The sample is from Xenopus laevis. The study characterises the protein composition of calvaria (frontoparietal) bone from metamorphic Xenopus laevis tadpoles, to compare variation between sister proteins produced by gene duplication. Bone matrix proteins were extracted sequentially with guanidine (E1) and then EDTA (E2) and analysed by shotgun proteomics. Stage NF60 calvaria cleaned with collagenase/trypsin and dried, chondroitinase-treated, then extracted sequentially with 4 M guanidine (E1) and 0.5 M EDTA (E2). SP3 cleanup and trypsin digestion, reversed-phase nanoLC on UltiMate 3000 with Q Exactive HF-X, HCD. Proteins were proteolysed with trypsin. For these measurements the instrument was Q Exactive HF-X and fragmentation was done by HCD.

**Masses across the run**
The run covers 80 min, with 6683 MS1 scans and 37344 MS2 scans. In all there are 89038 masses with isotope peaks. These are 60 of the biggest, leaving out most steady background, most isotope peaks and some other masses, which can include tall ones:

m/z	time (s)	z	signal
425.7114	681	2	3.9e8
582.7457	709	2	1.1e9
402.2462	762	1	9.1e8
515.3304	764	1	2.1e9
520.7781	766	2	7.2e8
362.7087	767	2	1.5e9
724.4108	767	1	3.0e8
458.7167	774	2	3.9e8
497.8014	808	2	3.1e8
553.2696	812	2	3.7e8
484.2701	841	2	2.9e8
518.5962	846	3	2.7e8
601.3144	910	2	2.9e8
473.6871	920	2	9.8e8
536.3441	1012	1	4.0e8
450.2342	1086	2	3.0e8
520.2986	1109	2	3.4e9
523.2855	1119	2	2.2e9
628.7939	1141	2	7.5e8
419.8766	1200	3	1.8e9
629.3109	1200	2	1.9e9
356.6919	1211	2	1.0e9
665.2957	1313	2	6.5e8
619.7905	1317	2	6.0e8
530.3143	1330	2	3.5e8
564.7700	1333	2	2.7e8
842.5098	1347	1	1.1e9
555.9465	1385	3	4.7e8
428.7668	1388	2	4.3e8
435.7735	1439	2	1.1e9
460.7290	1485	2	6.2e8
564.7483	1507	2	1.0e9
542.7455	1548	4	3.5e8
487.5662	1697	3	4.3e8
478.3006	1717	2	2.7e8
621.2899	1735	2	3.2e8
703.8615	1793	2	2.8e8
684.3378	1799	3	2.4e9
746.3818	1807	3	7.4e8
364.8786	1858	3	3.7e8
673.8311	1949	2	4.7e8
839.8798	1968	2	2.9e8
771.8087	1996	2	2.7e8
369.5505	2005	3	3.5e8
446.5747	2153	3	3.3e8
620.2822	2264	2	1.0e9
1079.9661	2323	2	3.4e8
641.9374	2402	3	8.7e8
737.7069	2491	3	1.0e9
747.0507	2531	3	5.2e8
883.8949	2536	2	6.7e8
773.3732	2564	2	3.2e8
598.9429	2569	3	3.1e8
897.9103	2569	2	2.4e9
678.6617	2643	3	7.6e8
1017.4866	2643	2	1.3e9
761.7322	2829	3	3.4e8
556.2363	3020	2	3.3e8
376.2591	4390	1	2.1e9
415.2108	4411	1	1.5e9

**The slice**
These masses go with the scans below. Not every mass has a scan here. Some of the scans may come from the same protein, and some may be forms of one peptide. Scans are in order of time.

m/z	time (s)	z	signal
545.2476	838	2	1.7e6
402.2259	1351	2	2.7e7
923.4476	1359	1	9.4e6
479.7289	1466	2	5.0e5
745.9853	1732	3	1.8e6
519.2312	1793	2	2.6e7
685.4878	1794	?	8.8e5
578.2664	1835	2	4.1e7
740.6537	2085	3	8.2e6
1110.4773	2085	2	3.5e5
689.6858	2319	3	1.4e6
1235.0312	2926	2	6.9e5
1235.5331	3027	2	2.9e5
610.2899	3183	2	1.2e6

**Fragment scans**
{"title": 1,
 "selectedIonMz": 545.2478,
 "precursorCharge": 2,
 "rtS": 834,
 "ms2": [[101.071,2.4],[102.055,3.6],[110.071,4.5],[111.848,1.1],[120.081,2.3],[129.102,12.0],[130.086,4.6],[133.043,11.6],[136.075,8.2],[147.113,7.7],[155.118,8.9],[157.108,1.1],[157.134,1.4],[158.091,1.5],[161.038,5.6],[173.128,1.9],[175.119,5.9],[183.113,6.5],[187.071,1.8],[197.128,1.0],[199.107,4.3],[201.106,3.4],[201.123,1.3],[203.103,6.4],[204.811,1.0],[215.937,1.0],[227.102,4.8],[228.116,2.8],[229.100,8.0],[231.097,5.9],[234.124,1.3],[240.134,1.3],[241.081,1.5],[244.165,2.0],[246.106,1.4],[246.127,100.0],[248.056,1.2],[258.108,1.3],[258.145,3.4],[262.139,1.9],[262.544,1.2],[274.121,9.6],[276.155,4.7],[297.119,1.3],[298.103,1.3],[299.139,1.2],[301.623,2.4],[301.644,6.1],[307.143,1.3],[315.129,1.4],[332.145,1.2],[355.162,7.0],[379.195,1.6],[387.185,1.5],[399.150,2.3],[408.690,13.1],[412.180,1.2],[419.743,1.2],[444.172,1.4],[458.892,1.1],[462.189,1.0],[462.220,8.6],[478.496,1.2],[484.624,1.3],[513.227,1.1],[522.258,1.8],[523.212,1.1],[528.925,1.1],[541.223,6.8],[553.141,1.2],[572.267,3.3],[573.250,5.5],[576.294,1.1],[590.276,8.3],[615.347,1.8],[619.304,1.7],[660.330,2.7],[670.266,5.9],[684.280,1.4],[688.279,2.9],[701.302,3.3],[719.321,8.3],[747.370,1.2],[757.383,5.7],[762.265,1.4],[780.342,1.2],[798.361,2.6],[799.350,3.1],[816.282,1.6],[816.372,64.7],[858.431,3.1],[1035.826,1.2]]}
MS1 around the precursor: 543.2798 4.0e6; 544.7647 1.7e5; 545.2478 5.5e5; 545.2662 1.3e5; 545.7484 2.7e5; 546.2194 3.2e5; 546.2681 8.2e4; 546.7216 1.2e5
Proposed peptides: {"C(cam)LPEQGEEK": "99%"}
From: Insulin-like growth factor-binding protein 5 (igfbp5, Q90WV8)
Explained peaks:
* 246.127 = a(2)+
* 816.372 = y(7)+
* 408.690 = y(7)++
* 129.102 = y(1)-H2O+
* 133.043 = a(1)+
* 274.121 = b(2)+
* 462.220 = y(4)+
* 590.276 = y(5)+
* 719.321 = y(6)+
* 147.113 = y(1)+
* 355.162 = PEQ internal
* 541.223 = PEQGE internal
* 670.266 = PEQGEE internal
* 573.250 = y(5)-NH3+
* 227.102 = PE internal
* 276.155 = y(2)+
* 130.086 = y(1)-NH3+
* 199.107 = PE-CO internal
* 102.055 = immonium E
* 258.145 = y(2)-H2O+
* 701.302 = y(6)-H2O+
* 572.267 = y(5)-H2O+
* 799.350 = y(7)-NH3+
* 798.361 = y(7)-H2O+
* 101.071 = immonium Q
* 187.071 = GE internal
* 387.185 = y(3)-H2O+
* 444.172 = EQGE internal
* 315.129 = EQG internal
* 297.119 = EQG-H2O internal
* 258.108 = EQ internal
* 412.180 = PEQG internal

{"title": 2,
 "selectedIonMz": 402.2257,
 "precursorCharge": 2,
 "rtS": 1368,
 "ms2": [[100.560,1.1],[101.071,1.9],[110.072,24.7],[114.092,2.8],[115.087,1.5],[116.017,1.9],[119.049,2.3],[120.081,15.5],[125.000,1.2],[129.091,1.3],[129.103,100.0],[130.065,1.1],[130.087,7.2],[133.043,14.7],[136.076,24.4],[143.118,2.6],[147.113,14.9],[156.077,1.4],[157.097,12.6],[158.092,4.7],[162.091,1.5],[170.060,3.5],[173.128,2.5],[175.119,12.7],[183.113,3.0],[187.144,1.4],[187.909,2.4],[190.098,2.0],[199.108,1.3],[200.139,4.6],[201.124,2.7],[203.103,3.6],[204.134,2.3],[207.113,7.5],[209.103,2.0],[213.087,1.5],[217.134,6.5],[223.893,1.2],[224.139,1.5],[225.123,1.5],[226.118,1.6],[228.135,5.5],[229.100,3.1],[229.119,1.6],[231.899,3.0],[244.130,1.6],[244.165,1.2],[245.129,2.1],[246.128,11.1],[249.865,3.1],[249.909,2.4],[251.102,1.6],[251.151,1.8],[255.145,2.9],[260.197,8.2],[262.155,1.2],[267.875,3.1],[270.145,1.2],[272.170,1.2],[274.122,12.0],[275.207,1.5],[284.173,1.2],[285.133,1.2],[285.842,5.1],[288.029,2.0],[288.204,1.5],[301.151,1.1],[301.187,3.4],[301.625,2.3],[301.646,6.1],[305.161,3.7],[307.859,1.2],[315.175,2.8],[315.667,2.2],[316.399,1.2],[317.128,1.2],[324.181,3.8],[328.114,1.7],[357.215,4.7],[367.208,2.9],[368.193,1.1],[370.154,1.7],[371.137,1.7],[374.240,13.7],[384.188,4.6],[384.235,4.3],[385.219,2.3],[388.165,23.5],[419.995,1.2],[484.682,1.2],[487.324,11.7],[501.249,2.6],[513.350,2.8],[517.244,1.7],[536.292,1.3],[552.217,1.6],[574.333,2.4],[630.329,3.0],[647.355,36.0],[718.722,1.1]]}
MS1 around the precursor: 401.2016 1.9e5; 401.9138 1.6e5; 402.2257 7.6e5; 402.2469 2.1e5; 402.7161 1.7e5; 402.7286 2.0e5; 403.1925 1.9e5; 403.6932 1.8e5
Proposed peptides: {"GVC(cam)LNLK": "70%"}
From: Insulin-like growth factor-binding protein 5 (igfbp5, Q90WV8), if the peptide is right
Explained peaks:
* 129.103 = a(2)+
* 647.355 = y(5)+
* 388.165 = C(cam)LN internal
* 147.113 = y(1)+
* 133.043 = immonium C(cam)
* 374.240 = y(3)+
* 157.097 = b(2)+
* 274.122 = C(cam)L internal
* 487.324 = y(4)+
* 246.128 = C(cam)L-CO internal
* 260.197 = y(2)+
* 130.087 = y(1)-NH3+
* 228.135 = LN internal
* 357.215 = y(3)-NH3+
* 200.139 = LN-CO internal
* 324.181 = y(5)++
* 630.329 = y(5)-NH3+
* 501.249 = C(cam)LNL internal
* 315.667 = y(5)-NH3++
* 317.128 = b(3)+
* 244.165 = y(4)++

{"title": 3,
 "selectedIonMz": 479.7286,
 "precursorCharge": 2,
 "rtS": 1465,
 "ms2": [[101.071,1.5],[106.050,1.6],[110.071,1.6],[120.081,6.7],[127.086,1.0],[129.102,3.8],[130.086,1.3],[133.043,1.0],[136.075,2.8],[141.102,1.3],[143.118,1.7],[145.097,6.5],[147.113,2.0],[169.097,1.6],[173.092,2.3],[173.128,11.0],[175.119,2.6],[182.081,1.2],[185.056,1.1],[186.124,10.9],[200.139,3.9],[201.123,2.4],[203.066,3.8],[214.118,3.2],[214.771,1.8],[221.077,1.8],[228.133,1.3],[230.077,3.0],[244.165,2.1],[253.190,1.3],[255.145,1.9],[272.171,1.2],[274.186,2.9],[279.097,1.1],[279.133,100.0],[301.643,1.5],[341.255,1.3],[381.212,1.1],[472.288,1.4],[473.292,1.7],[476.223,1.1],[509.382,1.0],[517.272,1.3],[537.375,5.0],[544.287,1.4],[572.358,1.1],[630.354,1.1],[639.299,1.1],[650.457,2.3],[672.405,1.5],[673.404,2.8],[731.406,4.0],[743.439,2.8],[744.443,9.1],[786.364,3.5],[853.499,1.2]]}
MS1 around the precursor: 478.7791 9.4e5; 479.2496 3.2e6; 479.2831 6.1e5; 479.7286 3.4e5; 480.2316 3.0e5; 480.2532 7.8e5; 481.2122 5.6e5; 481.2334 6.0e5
Proposed peptides: {"TAFEESFK": "90%"}
From: Tetraspanin (LOC398555, Q7ZWZ1)
Explained peaks:
* 120.081 = immonium F
* 145.097 = a(2)+
* 129.102 = y(1)-H2O+
* 786.364 = y(6)+
* 173.092 = b(2)+
* 147.113 = y(1)+
* 130.086 = y(1)-NH3+
* 639.299 = y(5)+
* 381.212 = y(3)+

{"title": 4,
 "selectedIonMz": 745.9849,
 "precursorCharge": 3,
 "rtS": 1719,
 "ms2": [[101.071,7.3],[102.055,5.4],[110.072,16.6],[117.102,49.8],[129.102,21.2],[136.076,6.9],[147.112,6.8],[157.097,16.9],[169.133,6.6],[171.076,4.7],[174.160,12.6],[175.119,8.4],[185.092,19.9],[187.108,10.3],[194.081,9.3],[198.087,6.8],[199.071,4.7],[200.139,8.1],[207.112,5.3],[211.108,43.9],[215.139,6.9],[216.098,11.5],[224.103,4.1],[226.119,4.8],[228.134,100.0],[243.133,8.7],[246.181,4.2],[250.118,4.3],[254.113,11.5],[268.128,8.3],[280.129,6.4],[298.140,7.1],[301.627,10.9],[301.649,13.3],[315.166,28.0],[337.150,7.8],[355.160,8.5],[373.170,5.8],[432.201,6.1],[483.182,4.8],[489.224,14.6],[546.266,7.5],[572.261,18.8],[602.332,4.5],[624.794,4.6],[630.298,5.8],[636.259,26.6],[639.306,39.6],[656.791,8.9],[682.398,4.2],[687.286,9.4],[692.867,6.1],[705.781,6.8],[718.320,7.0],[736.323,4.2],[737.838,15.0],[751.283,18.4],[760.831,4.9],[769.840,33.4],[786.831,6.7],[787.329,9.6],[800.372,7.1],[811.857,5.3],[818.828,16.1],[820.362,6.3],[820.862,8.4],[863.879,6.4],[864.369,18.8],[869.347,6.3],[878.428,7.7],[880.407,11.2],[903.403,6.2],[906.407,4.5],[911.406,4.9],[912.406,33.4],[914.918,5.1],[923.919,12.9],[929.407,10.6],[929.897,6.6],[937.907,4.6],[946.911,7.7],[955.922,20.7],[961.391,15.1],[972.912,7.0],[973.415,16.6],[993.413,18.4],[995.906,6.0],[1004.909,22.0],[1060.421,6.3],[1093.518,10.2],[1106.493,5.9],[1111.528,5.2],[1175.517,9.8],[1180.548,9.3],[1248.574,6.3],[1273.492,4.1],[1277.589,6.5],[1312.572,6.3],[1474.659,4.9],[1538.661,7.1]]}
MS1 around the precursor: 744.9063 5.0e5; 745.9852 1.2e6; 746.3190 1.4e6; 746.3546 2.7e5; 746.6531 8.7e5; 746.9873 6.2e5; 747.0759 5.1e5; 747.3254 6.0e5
Proposed peptides: {"VQSPSTPEHS(ph)IEIDM(ox)GPC(cam)R": "99%"}
From: Insulin-like growth factor-binding protein 5 (igfbp5, Q90WV8)
Explained peaks:
* 228.134 = b(2)+
* 211.108 = b(2)-NH3+
* 912.406 = y(16)-H3PO4++
* 769.840 = y(13)-H3PO4++
* 315.166 = b(3)+
* 636.259 = y(5)+
* 1004.909 = y(17)++
* 955.922 = y(17)-H3PO4++
* 185.092 = SP internal
* 572.261 = y(5)-CH4SO+
* 864.369 = y(7)+
* 751.283 = y(6)+
* 993.413 = y(8)+
* 157.097 = SP-CO internal
* 110.072 = immonium H
* 818.828 = y(13)++
* 961.391 = y(16)++
* 489.224 = y(4)+
* 216.098 = QS internal
* 1175.517 = y(10)-H3PO4+
* 787.329 = y(13)-CH4SO++ 13C
* 687.286 = y(6)-CH4SO+
* 656.791 = y(11)-H3PO4++
* 243.133 = IE internal
* 820.862 = y(14)-H3PO4++ 13C
* 175.119 = y(1)+
* 200.139 = a(2)+
* 101.071 = immonium Q
* 1538.661 = y(13)-H3PO4+
* 298.140 = b(3)-NH3+
* 800.372 = y(7)-CH4SO+
* 972.912 = y(17)-CH4SO++
* 215.139 = IE-CO internal
* 705.781 = y(11)++
* 198.087 = QS-H2O internal
* 786.831 = y(13)-CH4SO++
* 863.879 = y(15)-H3PO4++
* 1060.421 = y(18)-NH3++
* 869.347 = y(14)++
* 1312.572 = y(11)-H3PO4+
* 820.362 = y(14)-H3PO4++
* 432.201 = y(3)+
* 995.906 = y(17)-H2O++
* 1106.493 = y(9)+
* 373.170 = SPST internal
* 102.055 = immonium E
* 1273.492 = y(10)+

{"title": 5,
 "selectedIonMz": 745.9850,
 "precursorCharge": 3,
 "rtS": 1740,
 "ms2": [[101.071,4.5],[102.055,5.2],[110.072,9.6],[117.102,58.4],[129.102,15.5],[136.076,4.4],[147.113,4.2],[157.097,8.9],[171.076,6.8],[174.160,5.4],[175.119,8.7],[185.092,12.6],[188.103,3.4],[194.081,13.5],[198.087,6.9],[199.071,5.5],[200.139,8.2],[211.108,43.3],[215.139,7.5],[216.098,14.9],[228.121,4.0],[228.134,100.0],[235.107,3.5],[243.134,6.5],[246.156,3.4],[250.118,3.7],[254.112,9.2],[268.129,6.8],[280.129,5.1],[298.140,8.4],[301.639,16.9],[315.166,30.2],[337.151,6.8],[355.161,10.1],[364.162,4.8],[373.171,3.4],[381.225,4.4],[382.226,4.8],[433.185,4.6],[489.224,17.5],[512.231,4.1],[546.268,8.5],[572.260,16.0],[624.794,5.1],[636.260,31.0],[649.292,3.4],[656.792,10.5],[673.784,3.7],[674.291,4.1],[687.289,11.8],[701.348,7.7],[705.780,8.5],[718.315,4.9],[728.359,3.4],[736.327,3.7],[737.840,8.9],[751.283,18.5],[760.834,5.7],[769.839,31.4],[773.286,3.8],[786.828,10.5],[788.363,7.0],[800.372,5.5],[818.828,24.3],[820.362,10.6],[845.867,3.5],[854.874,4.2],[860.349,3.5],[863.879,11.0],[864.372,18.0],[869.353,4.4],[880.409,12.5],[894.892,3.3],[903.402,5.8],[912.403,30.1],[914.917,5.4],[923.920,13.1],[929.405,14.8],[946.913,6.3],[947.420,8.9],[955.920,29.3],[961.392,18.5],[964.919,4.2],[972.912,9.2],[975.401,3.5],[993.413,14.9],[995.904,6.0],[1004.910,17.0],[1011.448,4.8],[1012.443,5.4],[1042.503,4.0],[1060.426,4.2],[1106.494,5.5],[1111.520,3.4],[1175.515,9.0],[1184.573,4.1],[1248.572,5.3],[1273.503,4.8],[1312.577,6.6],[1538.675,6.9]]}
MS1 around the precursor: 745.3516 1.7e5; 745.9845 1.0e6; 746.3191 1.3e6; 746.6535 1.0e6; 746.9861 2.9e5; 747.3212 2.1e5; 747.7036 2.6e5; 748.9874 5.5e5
The same precursor as scan 4 and at about the same time. Recurring here: that scan's y(8)+, y(9)+, y(10)+, y(11)++, y(13)++, y(14)++, y(16)++ and y(17)++.
Proposed peptides: {"VQSPSTPEHS(ph)IEIDM(ox)GPC(cam)R": "99%"}
From: Insulin-like growth factor-binding protein 5 (igfbp5, Q90WV8)
Explained peaks:
* 228.134 = b(2)+
* 211.108 = b(2)-NH3+
* 769.839 = y(13)-H3PO4++
* 636.260 = y(5)+
* 315.166 = b(3)+
* 912.403 = y(16)-H3PO4++
* 955.920 = y(17)-H3PO4++
* 818.828 = y(13)++
* 751.283 = y(6)+
* 961.392 = y(16)++
* 864.372 = y(7)+
* 489.224 = y(4)+
* 1004.910 = y(17)++
* 572.260 = y(5)-CH4SO+
* 216.098 = QS internal
* 993.413 = y(8)+
* 185.092 = SP internal
* 687.289 = y(6)-CH4SO+
* 863.879 = y(15)-H3PO4++
* 820.362 = y(14)-H3PO4++
* 786.828 = y(13)-CH4SO++
* 656.792 = y(11)-H3PO4++
* 110.072 = immonium H
* 972.912 = y(17)-CH4SO++
* 1175.515 = y(10)-H3PO4+
* 157.097 = SP-CO internal
* 175.119 = y(1)+
* 705.780 = y(11)++
* 298.140 = b(3)-NH3+
* 200.139 = a(2)+
* 215.139 = IE-CO internal
* 198.087 = QS-H2O internal
* 1538.675 = y(13)-H3PO4+
* 1312.577 = y(11)-H3PO4+
* 243.134 = IE internal
* 995.904 = y(17)-H2O++
* 800.372 = y(7)-CH4SO+
* 1106.494 = y(9)+
* 102.055 = immonium E
* 1273.503 = y(10)+
* 364.162 = PEH internal
* 101.071 = immonium Q
* 869.353 = y(14)++
* 1060.426 = y(18)-NH3++
* 674.291 = y(11)-CH4SO++ 13C
* 1042.503 = y(9)-CH4SO+
* 773.286 = PEHS(ph)IE internal
* 673.784 = y(11)-CH4SO++
* 860.349 = y(14)-H2O++
* 975.401 = y(8)-H2O+
* 373.171 = SPST internal
* 649.292 = PSTPEH internal
* 188.103 = QS-CO internal

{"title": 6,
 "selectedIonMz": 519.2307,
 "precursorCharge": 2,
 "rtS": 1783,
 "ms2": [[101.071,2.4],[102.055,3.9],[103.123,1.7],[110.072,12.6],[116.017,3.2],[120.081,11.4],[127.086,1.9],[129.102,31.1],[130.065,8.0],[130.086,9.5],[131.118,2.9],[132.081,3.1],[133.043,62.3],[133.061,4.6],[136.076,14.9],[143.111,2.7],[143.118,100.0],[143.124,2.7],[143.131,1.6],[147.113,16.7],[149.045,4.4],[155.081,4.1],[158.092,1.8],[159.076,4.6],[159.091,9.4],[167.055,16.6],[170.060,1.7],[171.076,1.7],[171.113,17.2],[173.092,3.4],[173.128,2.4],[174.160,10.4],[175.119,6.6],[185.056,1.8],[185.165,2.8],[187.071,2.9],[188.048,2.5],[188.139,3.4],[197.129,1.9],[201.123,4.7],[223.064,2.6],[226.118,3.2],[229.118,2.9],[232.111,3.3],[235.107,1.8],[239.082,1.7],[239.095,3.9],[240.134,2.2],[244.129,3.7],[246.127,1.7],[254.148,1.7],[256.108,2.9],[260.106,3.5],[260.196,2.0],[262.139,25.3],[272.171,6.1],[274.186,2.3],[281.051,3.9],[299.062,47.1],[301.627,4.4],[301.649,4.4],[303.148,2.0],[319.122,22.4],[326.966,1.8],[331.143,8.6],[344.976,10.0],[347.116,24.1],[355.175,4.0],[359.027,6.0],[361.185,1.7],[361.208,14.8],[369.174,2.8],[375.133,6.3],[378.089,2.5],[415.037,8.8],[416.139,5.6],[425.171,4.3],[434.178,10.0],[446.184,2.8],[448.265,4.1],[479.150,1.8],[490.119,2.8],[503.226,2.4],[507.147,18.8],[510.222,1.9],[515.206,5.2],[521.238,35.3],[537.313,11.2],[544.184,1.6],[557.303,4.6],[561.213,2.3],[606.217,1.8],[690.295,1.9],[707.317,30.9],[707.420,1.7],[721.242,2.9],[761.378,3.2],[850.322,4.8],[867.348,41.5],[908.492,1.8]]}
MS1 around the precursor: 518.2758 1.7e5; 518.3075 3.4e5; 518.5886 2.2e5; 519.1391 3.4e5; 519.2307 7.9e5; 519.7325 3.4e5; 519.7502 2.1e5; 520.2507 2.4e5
Proposed peptides: {"GLC(cam)WC(cam)VDK": "99%"}
From: Insulin-like growth factor-binding protein 5 (igfbp5, Q90WV8)
Explained peaks:
* 143.118 = a(2)+
* 133.043 = immonium C(cam)
* 867.348 = y(6)+
* 521.238 = y(4)+
* 129.102 = y(1)-H2O+
* 707.317 = y(5)+
* 262.139 = y(2)+
* 507.147 = C(cam)WC(cam) internal
* 171.113 = b(2)+
* 147.113 = y(1)+
* 361.208 = y(3)+
* 434.178 = y(6)++
* 130.086 = y(1)-NH3+
* 159.091 = immonium W
* 331.143 = b(3)+
* 375.133 = C(cam)VD internal
* 850.322 = y(6)-NH3+
* 425.171 = y(6)-H2O++
* 244.129 = y(2)-H2O+
* 446.184 = WC(cam)V internal
* 503.226 = y(4)-H2O+
* 561.213 = WC(cam)VD internal
* 303.148 = a(3)+
* 690.295 = y(5)-NH3+
* 510.222 = precursor-H2O++
* 606.217 = C(cam)WC(cam)V internal

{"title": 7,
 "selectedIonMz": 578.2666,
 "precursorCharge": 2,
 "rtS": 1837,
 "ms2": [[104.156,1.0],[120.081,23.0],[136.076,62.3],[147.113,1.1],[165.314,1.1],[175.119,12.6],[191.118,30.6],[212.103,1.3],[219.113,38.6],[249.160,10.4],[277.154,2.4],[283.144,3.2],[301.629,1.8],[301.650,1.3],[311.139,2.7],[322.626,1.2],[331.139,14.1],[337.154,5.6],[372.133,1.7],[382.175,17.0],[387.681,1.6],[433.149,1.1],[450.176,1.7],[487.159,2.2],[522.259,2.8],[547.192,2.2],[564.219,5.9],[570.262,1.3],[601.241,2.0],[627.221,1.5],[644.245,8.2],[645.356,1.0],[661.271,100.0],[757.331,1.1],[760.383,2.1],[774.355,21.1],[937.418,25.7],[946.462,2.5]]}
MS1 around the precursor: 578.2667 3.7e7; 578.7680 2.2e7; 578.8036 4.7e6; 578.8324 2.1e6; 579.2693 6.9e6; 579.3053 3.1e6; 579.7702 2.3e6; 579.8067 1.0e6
Proposed peptides: {"AFYLPNC(cam)DR": "99%"}
From: Insulin-like growth factor-binding protein 5 (igfbp5, Q90WV8)
Explained peaks:
* 661.271 = y(5)+
* 136.076 = immonium Y
* 219.113 = b(2)+
* 191.118 = a(2)+
* 937.418 = y(7)+
* 120.081 = immonium F
* 774.355 = y(6)+
* 382.175 = b(3)+
* 331.139 = y(5)++
* 175.119 = y(1)+
* 249.160 = YL-CO internal
* 644.245 = y(5)-NH3+
* 564.219 = y(4)+
* 283.144 = FY-CO internal
* 311.139 = FY internal
* 277.154 = YL internal
* 487.159 = PNC(cam)D internal
* 547.192 = y(4)-NH3+
* 372.133 = PNC(cam) internal
* 450.176 = y(3)+
* 387.681 = y(6)++
* 212.103 = PN internal
* 322.626 = y(5)-NH3++
* 757.331 = y(6)-NH3+
* 433.149 = y(3)-NH3+

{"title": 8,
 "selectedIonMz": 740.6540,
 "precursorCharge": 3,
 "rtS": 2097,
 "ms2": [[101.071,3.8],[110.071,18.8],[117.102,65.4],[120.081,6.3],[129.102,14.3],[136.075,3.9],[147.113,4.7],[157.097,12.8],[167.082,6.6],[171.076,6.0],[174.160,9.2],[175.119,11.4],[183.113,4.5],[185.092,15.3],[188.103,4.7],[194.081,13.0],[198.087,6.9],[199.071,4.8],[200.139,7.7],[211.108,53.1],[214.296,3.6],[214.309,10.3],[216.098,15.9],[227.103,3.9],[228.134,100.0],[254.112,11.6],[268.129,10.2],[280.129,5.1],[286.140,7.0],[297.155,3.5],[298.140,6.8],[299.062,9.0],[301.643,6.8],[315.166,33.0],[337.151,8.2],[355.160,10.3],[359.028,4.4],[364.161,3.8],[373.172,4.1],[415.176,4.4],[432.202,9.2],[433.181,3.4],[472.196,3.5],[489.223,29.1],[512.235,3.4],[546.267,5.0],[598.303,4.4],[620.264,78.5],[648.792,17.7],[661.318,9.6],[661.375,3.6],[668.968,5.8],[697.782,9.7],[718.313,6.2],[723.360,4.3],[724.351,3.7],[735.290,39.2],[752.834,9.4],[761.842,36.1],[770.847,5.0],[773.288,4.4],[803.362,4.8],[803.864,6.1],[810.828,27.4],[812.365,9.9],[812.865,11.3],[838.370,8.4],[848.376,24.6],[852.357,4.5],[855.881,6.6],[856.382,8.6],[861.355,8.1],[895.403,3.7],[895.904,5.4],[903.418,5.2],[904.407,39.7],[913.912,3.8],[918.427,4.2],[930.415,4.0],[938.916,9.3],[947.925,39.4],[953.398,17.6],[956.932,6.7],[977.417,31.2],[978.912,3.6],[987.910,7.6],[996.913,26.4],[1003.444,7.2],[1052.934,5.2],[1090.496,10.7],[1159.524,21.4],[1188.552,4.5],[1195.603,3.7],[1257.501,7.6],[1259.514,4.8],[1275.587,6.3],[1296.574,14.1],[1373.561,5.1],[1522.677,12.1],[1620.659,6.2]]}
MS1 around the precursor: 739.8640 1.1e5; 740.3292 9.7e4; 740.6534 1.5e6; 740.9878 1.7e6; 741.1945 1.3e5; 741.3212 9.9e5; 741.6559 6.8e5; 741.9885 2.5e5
Against scan 4, the neutral mass is about 15.99 Da lighter. Shared peaks include scan 4's b(2)+, b(3)+, y(1)+, y(3)+ and y(4)+. Moved by the same mass: scan 4's y(5)+ to 620.264, y(6)+ to 735.290, y(7)+ to 848.376, y(8)+ to 977.417, y(9)+ to 1090.496.
Proposed peptides: {"VQSPSTPEHS(ph)IEIDMGPC(cam)R": "99%"}
From: Insulin-like growth factor-binding protein 5 (igfbp5, Q90WV8)
Explained peaks:
* 228.134 = b(2)+
* 620.264 = y(5)+
* 211.108 = b(2)-NH3+
* 904.407 = y(16)-H3PO4++
* 947.925 = y(17)-H3PO4++
* 735.290 = y(6)+
* 761.842 = y(13)-H3PO4++
* 315.166 = b(3)+
* 977.417 = y(8)+
* 489.223 = y(4)+
* 810.828 = y(13)++
* 996.913 = y(17)++
* 848.376 = y(7)+
* 1159.524 = y(10)-H3PO4+
* 110.071 = immonium H
* 648.792 = y(11)-H3PO4++
* 953.398 = y(16)++
* 216.098 = QS internal
* 185.092 = SP internal
* 1296.574 = y(11)-H3PO4+
* 157.097 = SP-CO internal
* 1522.677 = y(13)-H3PO4+
* 175.119 = y(1)+
* 812.865 = y(14)-H3PO4++ 13C
* 1090.496 = y(9)+
* 268.129 = PST-H2O internal
* 812.365 = y(14)-H3PO4++
* 697.782 = y(11)++
* 432.202 = y(3)+
* 856.382 = y(15)-H3PO4++ 13C
* 861.355 = y(14)++
* 200.139 = a(2)+
* 987.910 = y(17)-H2O++
* 1257.501 = y(10)+
* 286.140 = PST internal
* 198.087 = QS-H2O internal
* 298.140 = b(3)-NH3+
* 855.881 = y(15)-H3PO4++
* 167.082 = SP-H2O internal
* 1620.659 = y(13)+
* 188.103 = QS-CO internal
* 852.357 = y(14)-H2O++
* 773.288 = PEHS(ph)IE internal
* 415.176 = y(3)-NH3+
* 373.172 = SPST internal
* 227.103 = PE internal
* 364.161 = PEH internal
* 101.071 = immonium Q
* 297.155 = b(3)-H2O+
* 472.196 = y(4)-NH3+
* 512.235 = PSTPE internal

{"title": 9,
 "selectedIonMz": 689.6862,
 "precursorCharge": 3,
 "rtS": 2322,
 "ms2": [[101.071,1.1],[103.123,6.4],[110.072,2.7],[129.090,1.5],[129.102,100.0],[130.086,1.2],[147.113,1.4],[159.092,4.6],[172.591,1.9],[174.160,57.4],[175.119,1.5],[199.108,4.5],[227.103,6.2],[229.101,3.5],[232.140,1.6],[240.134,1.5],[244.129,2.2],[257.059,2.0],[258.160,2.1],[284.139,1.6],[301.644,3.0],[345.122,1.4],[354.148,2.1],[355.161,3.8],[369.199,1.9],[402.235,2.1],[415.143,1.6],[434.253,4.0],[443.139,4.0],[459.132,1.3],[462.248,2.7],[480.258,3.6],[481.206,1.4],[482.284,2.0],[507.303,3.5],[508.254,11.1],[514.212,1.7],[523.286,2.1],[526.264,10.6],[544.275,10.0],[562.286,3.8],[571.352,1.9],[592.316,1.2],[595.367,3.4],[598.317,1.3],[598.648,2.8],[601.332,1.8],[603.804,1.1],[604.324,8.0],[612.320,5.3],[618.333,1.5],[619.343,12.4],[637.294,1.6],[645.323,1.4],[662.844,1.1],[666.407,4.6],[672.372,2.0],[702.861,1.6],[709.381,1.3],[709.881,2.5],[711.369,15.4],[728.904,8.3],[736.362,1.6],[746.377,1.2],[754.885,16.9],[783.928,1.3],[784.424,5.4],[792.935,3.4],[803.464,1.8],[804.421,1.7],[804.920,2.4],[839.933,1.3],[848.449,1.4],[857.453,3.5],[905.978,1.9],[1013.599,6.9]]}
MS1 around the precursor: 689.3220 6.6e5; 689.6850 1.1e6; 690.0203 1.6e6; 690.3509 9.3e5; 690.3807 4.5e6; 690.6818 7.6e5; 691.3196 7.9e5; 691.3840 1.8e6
Proposed peptides: no confident match

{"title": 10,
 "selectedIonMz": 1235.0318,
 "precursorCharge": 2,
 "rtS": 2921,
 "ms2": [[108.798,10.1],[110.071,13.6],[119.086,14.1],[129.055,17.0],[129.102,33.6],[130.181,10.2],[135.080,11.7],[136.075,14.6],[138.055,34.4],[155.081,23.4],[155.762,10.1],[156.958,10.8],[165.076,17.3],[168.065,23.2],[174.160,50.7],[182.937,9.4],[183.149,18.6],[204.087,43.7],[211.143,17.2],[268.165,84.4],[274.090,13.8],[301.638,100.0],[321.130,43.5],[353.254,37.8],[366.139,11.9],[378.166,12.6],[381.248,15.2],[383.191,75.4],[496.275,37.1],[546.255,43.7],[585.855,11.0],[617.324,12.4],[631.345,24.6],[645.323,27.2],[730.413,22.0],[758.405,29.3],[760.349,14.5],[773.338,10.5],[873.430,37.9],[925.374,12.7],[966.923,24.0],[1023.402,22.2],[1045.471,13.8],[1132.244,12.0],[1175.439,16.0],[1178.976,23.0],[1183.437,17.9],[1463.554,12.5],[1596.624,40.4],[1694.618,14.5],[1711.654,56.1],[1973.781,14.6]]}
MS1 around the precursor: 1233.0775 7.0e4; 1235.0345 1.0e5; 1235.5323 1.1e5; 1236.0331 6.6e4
Proposed peptides: {"LPGIDYVN(deam)GDLQC(cam)HSFDSSNTE": "90%"}
From: Insulin-like growth factor-binding protein 5 (igfbp5, Q90WV8)
Explained peaks:
* 268.165 = b(3)+
* 383.191 = PGID internal
* 1711.654 = y(15)+
* 546.255 = PGIDY internal
* 1596.624 = y(14)+
* 873.430 = b(8)+
* 353.254 = a(4)+
* 496.275 = b(5)+
* 758.405 = b(7)+
* 645.323 = PGIDYV internal
* 966.923 = b(17)++
* 1023.402 = y(9)+
* 730.413 = a(7)+
* 183.149 = a(2)+
* 1183.437 = y(10)+
* 211.143 = b(2)+
* 381.248 = b(4)+
* 136.075 = immonium Y
* 1973.781 = y(17)+
* 1694.618 = y(15)-NH3+
* 1045.471 = b(10)+
* 110.071 = immonium H
* 378.166 = DYV internal

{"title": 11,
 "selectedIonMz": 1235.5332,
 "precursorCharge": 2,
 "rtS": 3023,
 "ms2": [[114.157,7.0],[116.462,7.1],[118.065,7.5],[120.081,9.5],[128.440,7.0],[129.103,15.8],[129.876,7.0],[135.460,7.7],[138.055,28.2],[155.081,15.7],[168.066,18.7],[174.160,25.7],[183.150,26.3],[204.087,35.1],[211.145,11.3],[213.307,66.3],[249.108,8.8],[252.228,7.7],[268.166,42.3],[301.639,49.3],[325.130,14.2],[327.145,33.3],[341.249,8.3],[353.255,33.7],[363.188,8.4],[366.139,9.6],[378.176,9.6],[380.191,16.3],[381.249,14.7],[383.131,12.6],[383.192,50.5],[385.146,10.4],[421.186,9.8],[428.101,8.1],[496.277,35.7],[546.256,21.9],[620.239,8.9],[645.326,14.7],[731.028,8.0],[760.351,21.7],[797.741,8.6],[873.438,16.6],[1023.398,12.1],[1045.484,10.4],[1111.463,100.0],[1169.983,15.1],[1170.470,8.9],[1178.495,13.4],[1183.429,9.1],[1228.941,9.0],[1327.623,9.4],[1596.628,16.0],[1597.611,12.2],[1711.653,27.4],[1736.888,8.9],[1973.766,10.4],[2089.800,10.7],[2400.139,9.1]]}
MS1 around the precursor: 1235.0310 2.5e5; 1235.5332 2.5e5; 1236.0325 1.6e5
Proposed peptides: {"LPGIDYVN(deam)GDLQC(cam)HSFDSSNTE isolated at M+1": "90%"}
From: Insulin-like growth factor-binding protein 5 (igfbp5, Q90WV8)
Explained peaks:
* 383.192 = PGID internal
* 268.166 = b(3)+
* 496.277 = b(5)+
* 353.255 = a(4)+
* 1711.653 = y(15)+
* 183.150 = a(2)+
* 546.256 = PGIDY internal
* 873.438 = b(8)+
* 1596.628 = y(14)+
* 1169.983 = y(21)-NH3++
* 381.249 = b(4)+
* 645.326 = PGIDYV internal
* 1178.495 = y(21)++
* 1023.398 = y(9)+
* 211.145 = b(2)+
* 1973.766 = y(17)+
* 1045.484 = b(10)+
* 120.081 = immonium F
* 1183.429 = y(10)+
* 249.108 = y(2)+

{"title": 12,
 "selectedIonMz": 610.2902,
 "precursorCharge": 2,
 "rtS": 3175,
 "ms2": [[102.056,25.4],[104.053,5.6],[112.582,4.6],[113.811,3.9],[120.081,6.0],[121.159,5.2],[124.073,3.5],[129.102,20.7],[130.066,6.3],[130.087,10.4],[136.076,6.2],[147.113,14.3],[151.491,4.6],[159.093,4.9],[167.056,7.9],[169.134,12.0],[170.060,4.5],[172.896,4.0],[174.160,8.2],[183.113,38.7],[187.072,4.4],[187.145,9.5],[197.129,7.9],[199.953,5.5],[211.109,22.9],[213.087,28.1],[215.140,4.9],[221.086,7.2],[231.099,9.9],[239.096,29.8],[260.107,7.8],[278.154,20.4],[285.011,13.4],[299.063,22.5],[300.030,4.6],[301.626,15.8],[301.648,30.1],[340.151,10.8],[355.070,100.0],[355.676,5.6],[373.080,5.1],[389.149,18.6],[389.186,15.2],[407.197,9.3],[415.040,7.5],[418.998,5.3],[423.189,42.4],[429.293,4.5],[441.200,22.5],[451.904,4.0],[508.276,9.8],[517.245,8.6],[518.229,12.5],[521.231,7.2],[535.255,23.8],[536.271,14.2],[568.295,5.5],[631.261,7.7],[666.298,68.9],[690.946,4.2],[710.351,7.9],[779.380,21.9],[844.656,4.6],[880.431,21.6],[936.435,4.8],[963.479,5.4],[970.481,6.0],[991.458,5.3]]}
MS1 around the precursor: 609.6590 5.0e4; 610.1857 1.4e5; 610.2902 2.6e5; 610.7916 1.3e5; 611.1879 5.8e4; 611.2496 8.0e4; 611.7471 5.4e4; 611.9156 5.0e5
Proposed peptides: {"(pyro)-QVETLMQEMK": "99%"}
From: Insulin-like growth factor-binding protein 5 (igfbp5, Q90WV8)
Explained peaks:
* 666.298 = y(5)+
* 423.189 = b(4)-H2O+
* 183.113 = a(2)+
* 213.087 = ET-H2O internal
* 102.056 = immonium E
* 535.255 = y(4)+
* 211.109 = b(2)+
* 441.200 = b(4)+
* 779.380 = y(6)+
* 880.431 = y(7)+
* 129.102 = y(1)-H2O+
* 278.154 = y(2)+
* 389.149 = MQE internal
* 389.186 = y(3)-H2O+
* 147.113 = y(1)+
* 536.271 = b(5)-H2O+
* 518.229 = y(4)-NH3+
* 340.151 = b(3)+
* 130.087 = y(1)-NH3+
* 231.099 = ET internal
* 187.145 = TL-CO internal
* 407.197 = y(3)+
* 517.245 = y(4)-H2O+
* 197.129 = TL-H2O internal
* 260.107 = MQ internal
* 104.053 = immonium M
* 991.458 = y(8)-H2O+
* 215.140 = TL internal

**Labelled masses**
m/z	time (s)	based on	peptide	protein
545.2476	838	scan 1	C(cam)LPEQGEEK	igfbp5
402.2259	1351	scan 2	GVC(cam)LNLK (uncertain)	igfbp5, if the peptide is right
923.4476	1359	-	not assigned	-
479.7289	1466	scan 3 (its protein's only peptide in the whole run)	TAFEESFK	Tetraspanin (Q7ZWZ1) (rests on one peptide)
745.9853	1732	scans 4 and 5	VQSPSTPEHS(ph)IEIDM(ox)GPC(cam)R	igfbp5
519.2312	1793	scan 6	GLC(cam)WC(cam)VDK	igfbp5
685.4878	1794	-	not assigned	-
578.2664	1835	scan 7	AFYLPNC(cam)DR	igfbp5
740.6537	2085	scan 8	VQSPSTPEHS(ph)IEIDMGPC(cam)R	igfbp5
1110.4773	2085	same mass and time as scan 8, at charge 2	VQSPSTPEHS(ph)IEIDMGPC(cam)R	igfbp5
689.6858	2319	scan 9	not assigned	-
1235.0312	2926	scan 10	LPGIDYVN(deam)GDLQC(cam)HSFDSSNTE	igfbp5
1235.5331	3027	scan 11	LPGIDYVN(deam)GDLQC(cam)HSFDSSNTE isolated at M+1	igfbp5
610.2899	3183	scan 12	(pyro)-QVETLMQEMK	igfbp5

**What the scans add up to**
- Scans 1, 4, 5, 6, 7, 8, 10, 11 and 12: 6 peptides of Insulin-like growth factor-binding protein 5 (igfbp5, Q90WV8). These scans cover residues 81-89, 168-186, 188-197, 206-214, 232-239 and 244-265 of its 265 residues. Scan 2 may belong here too.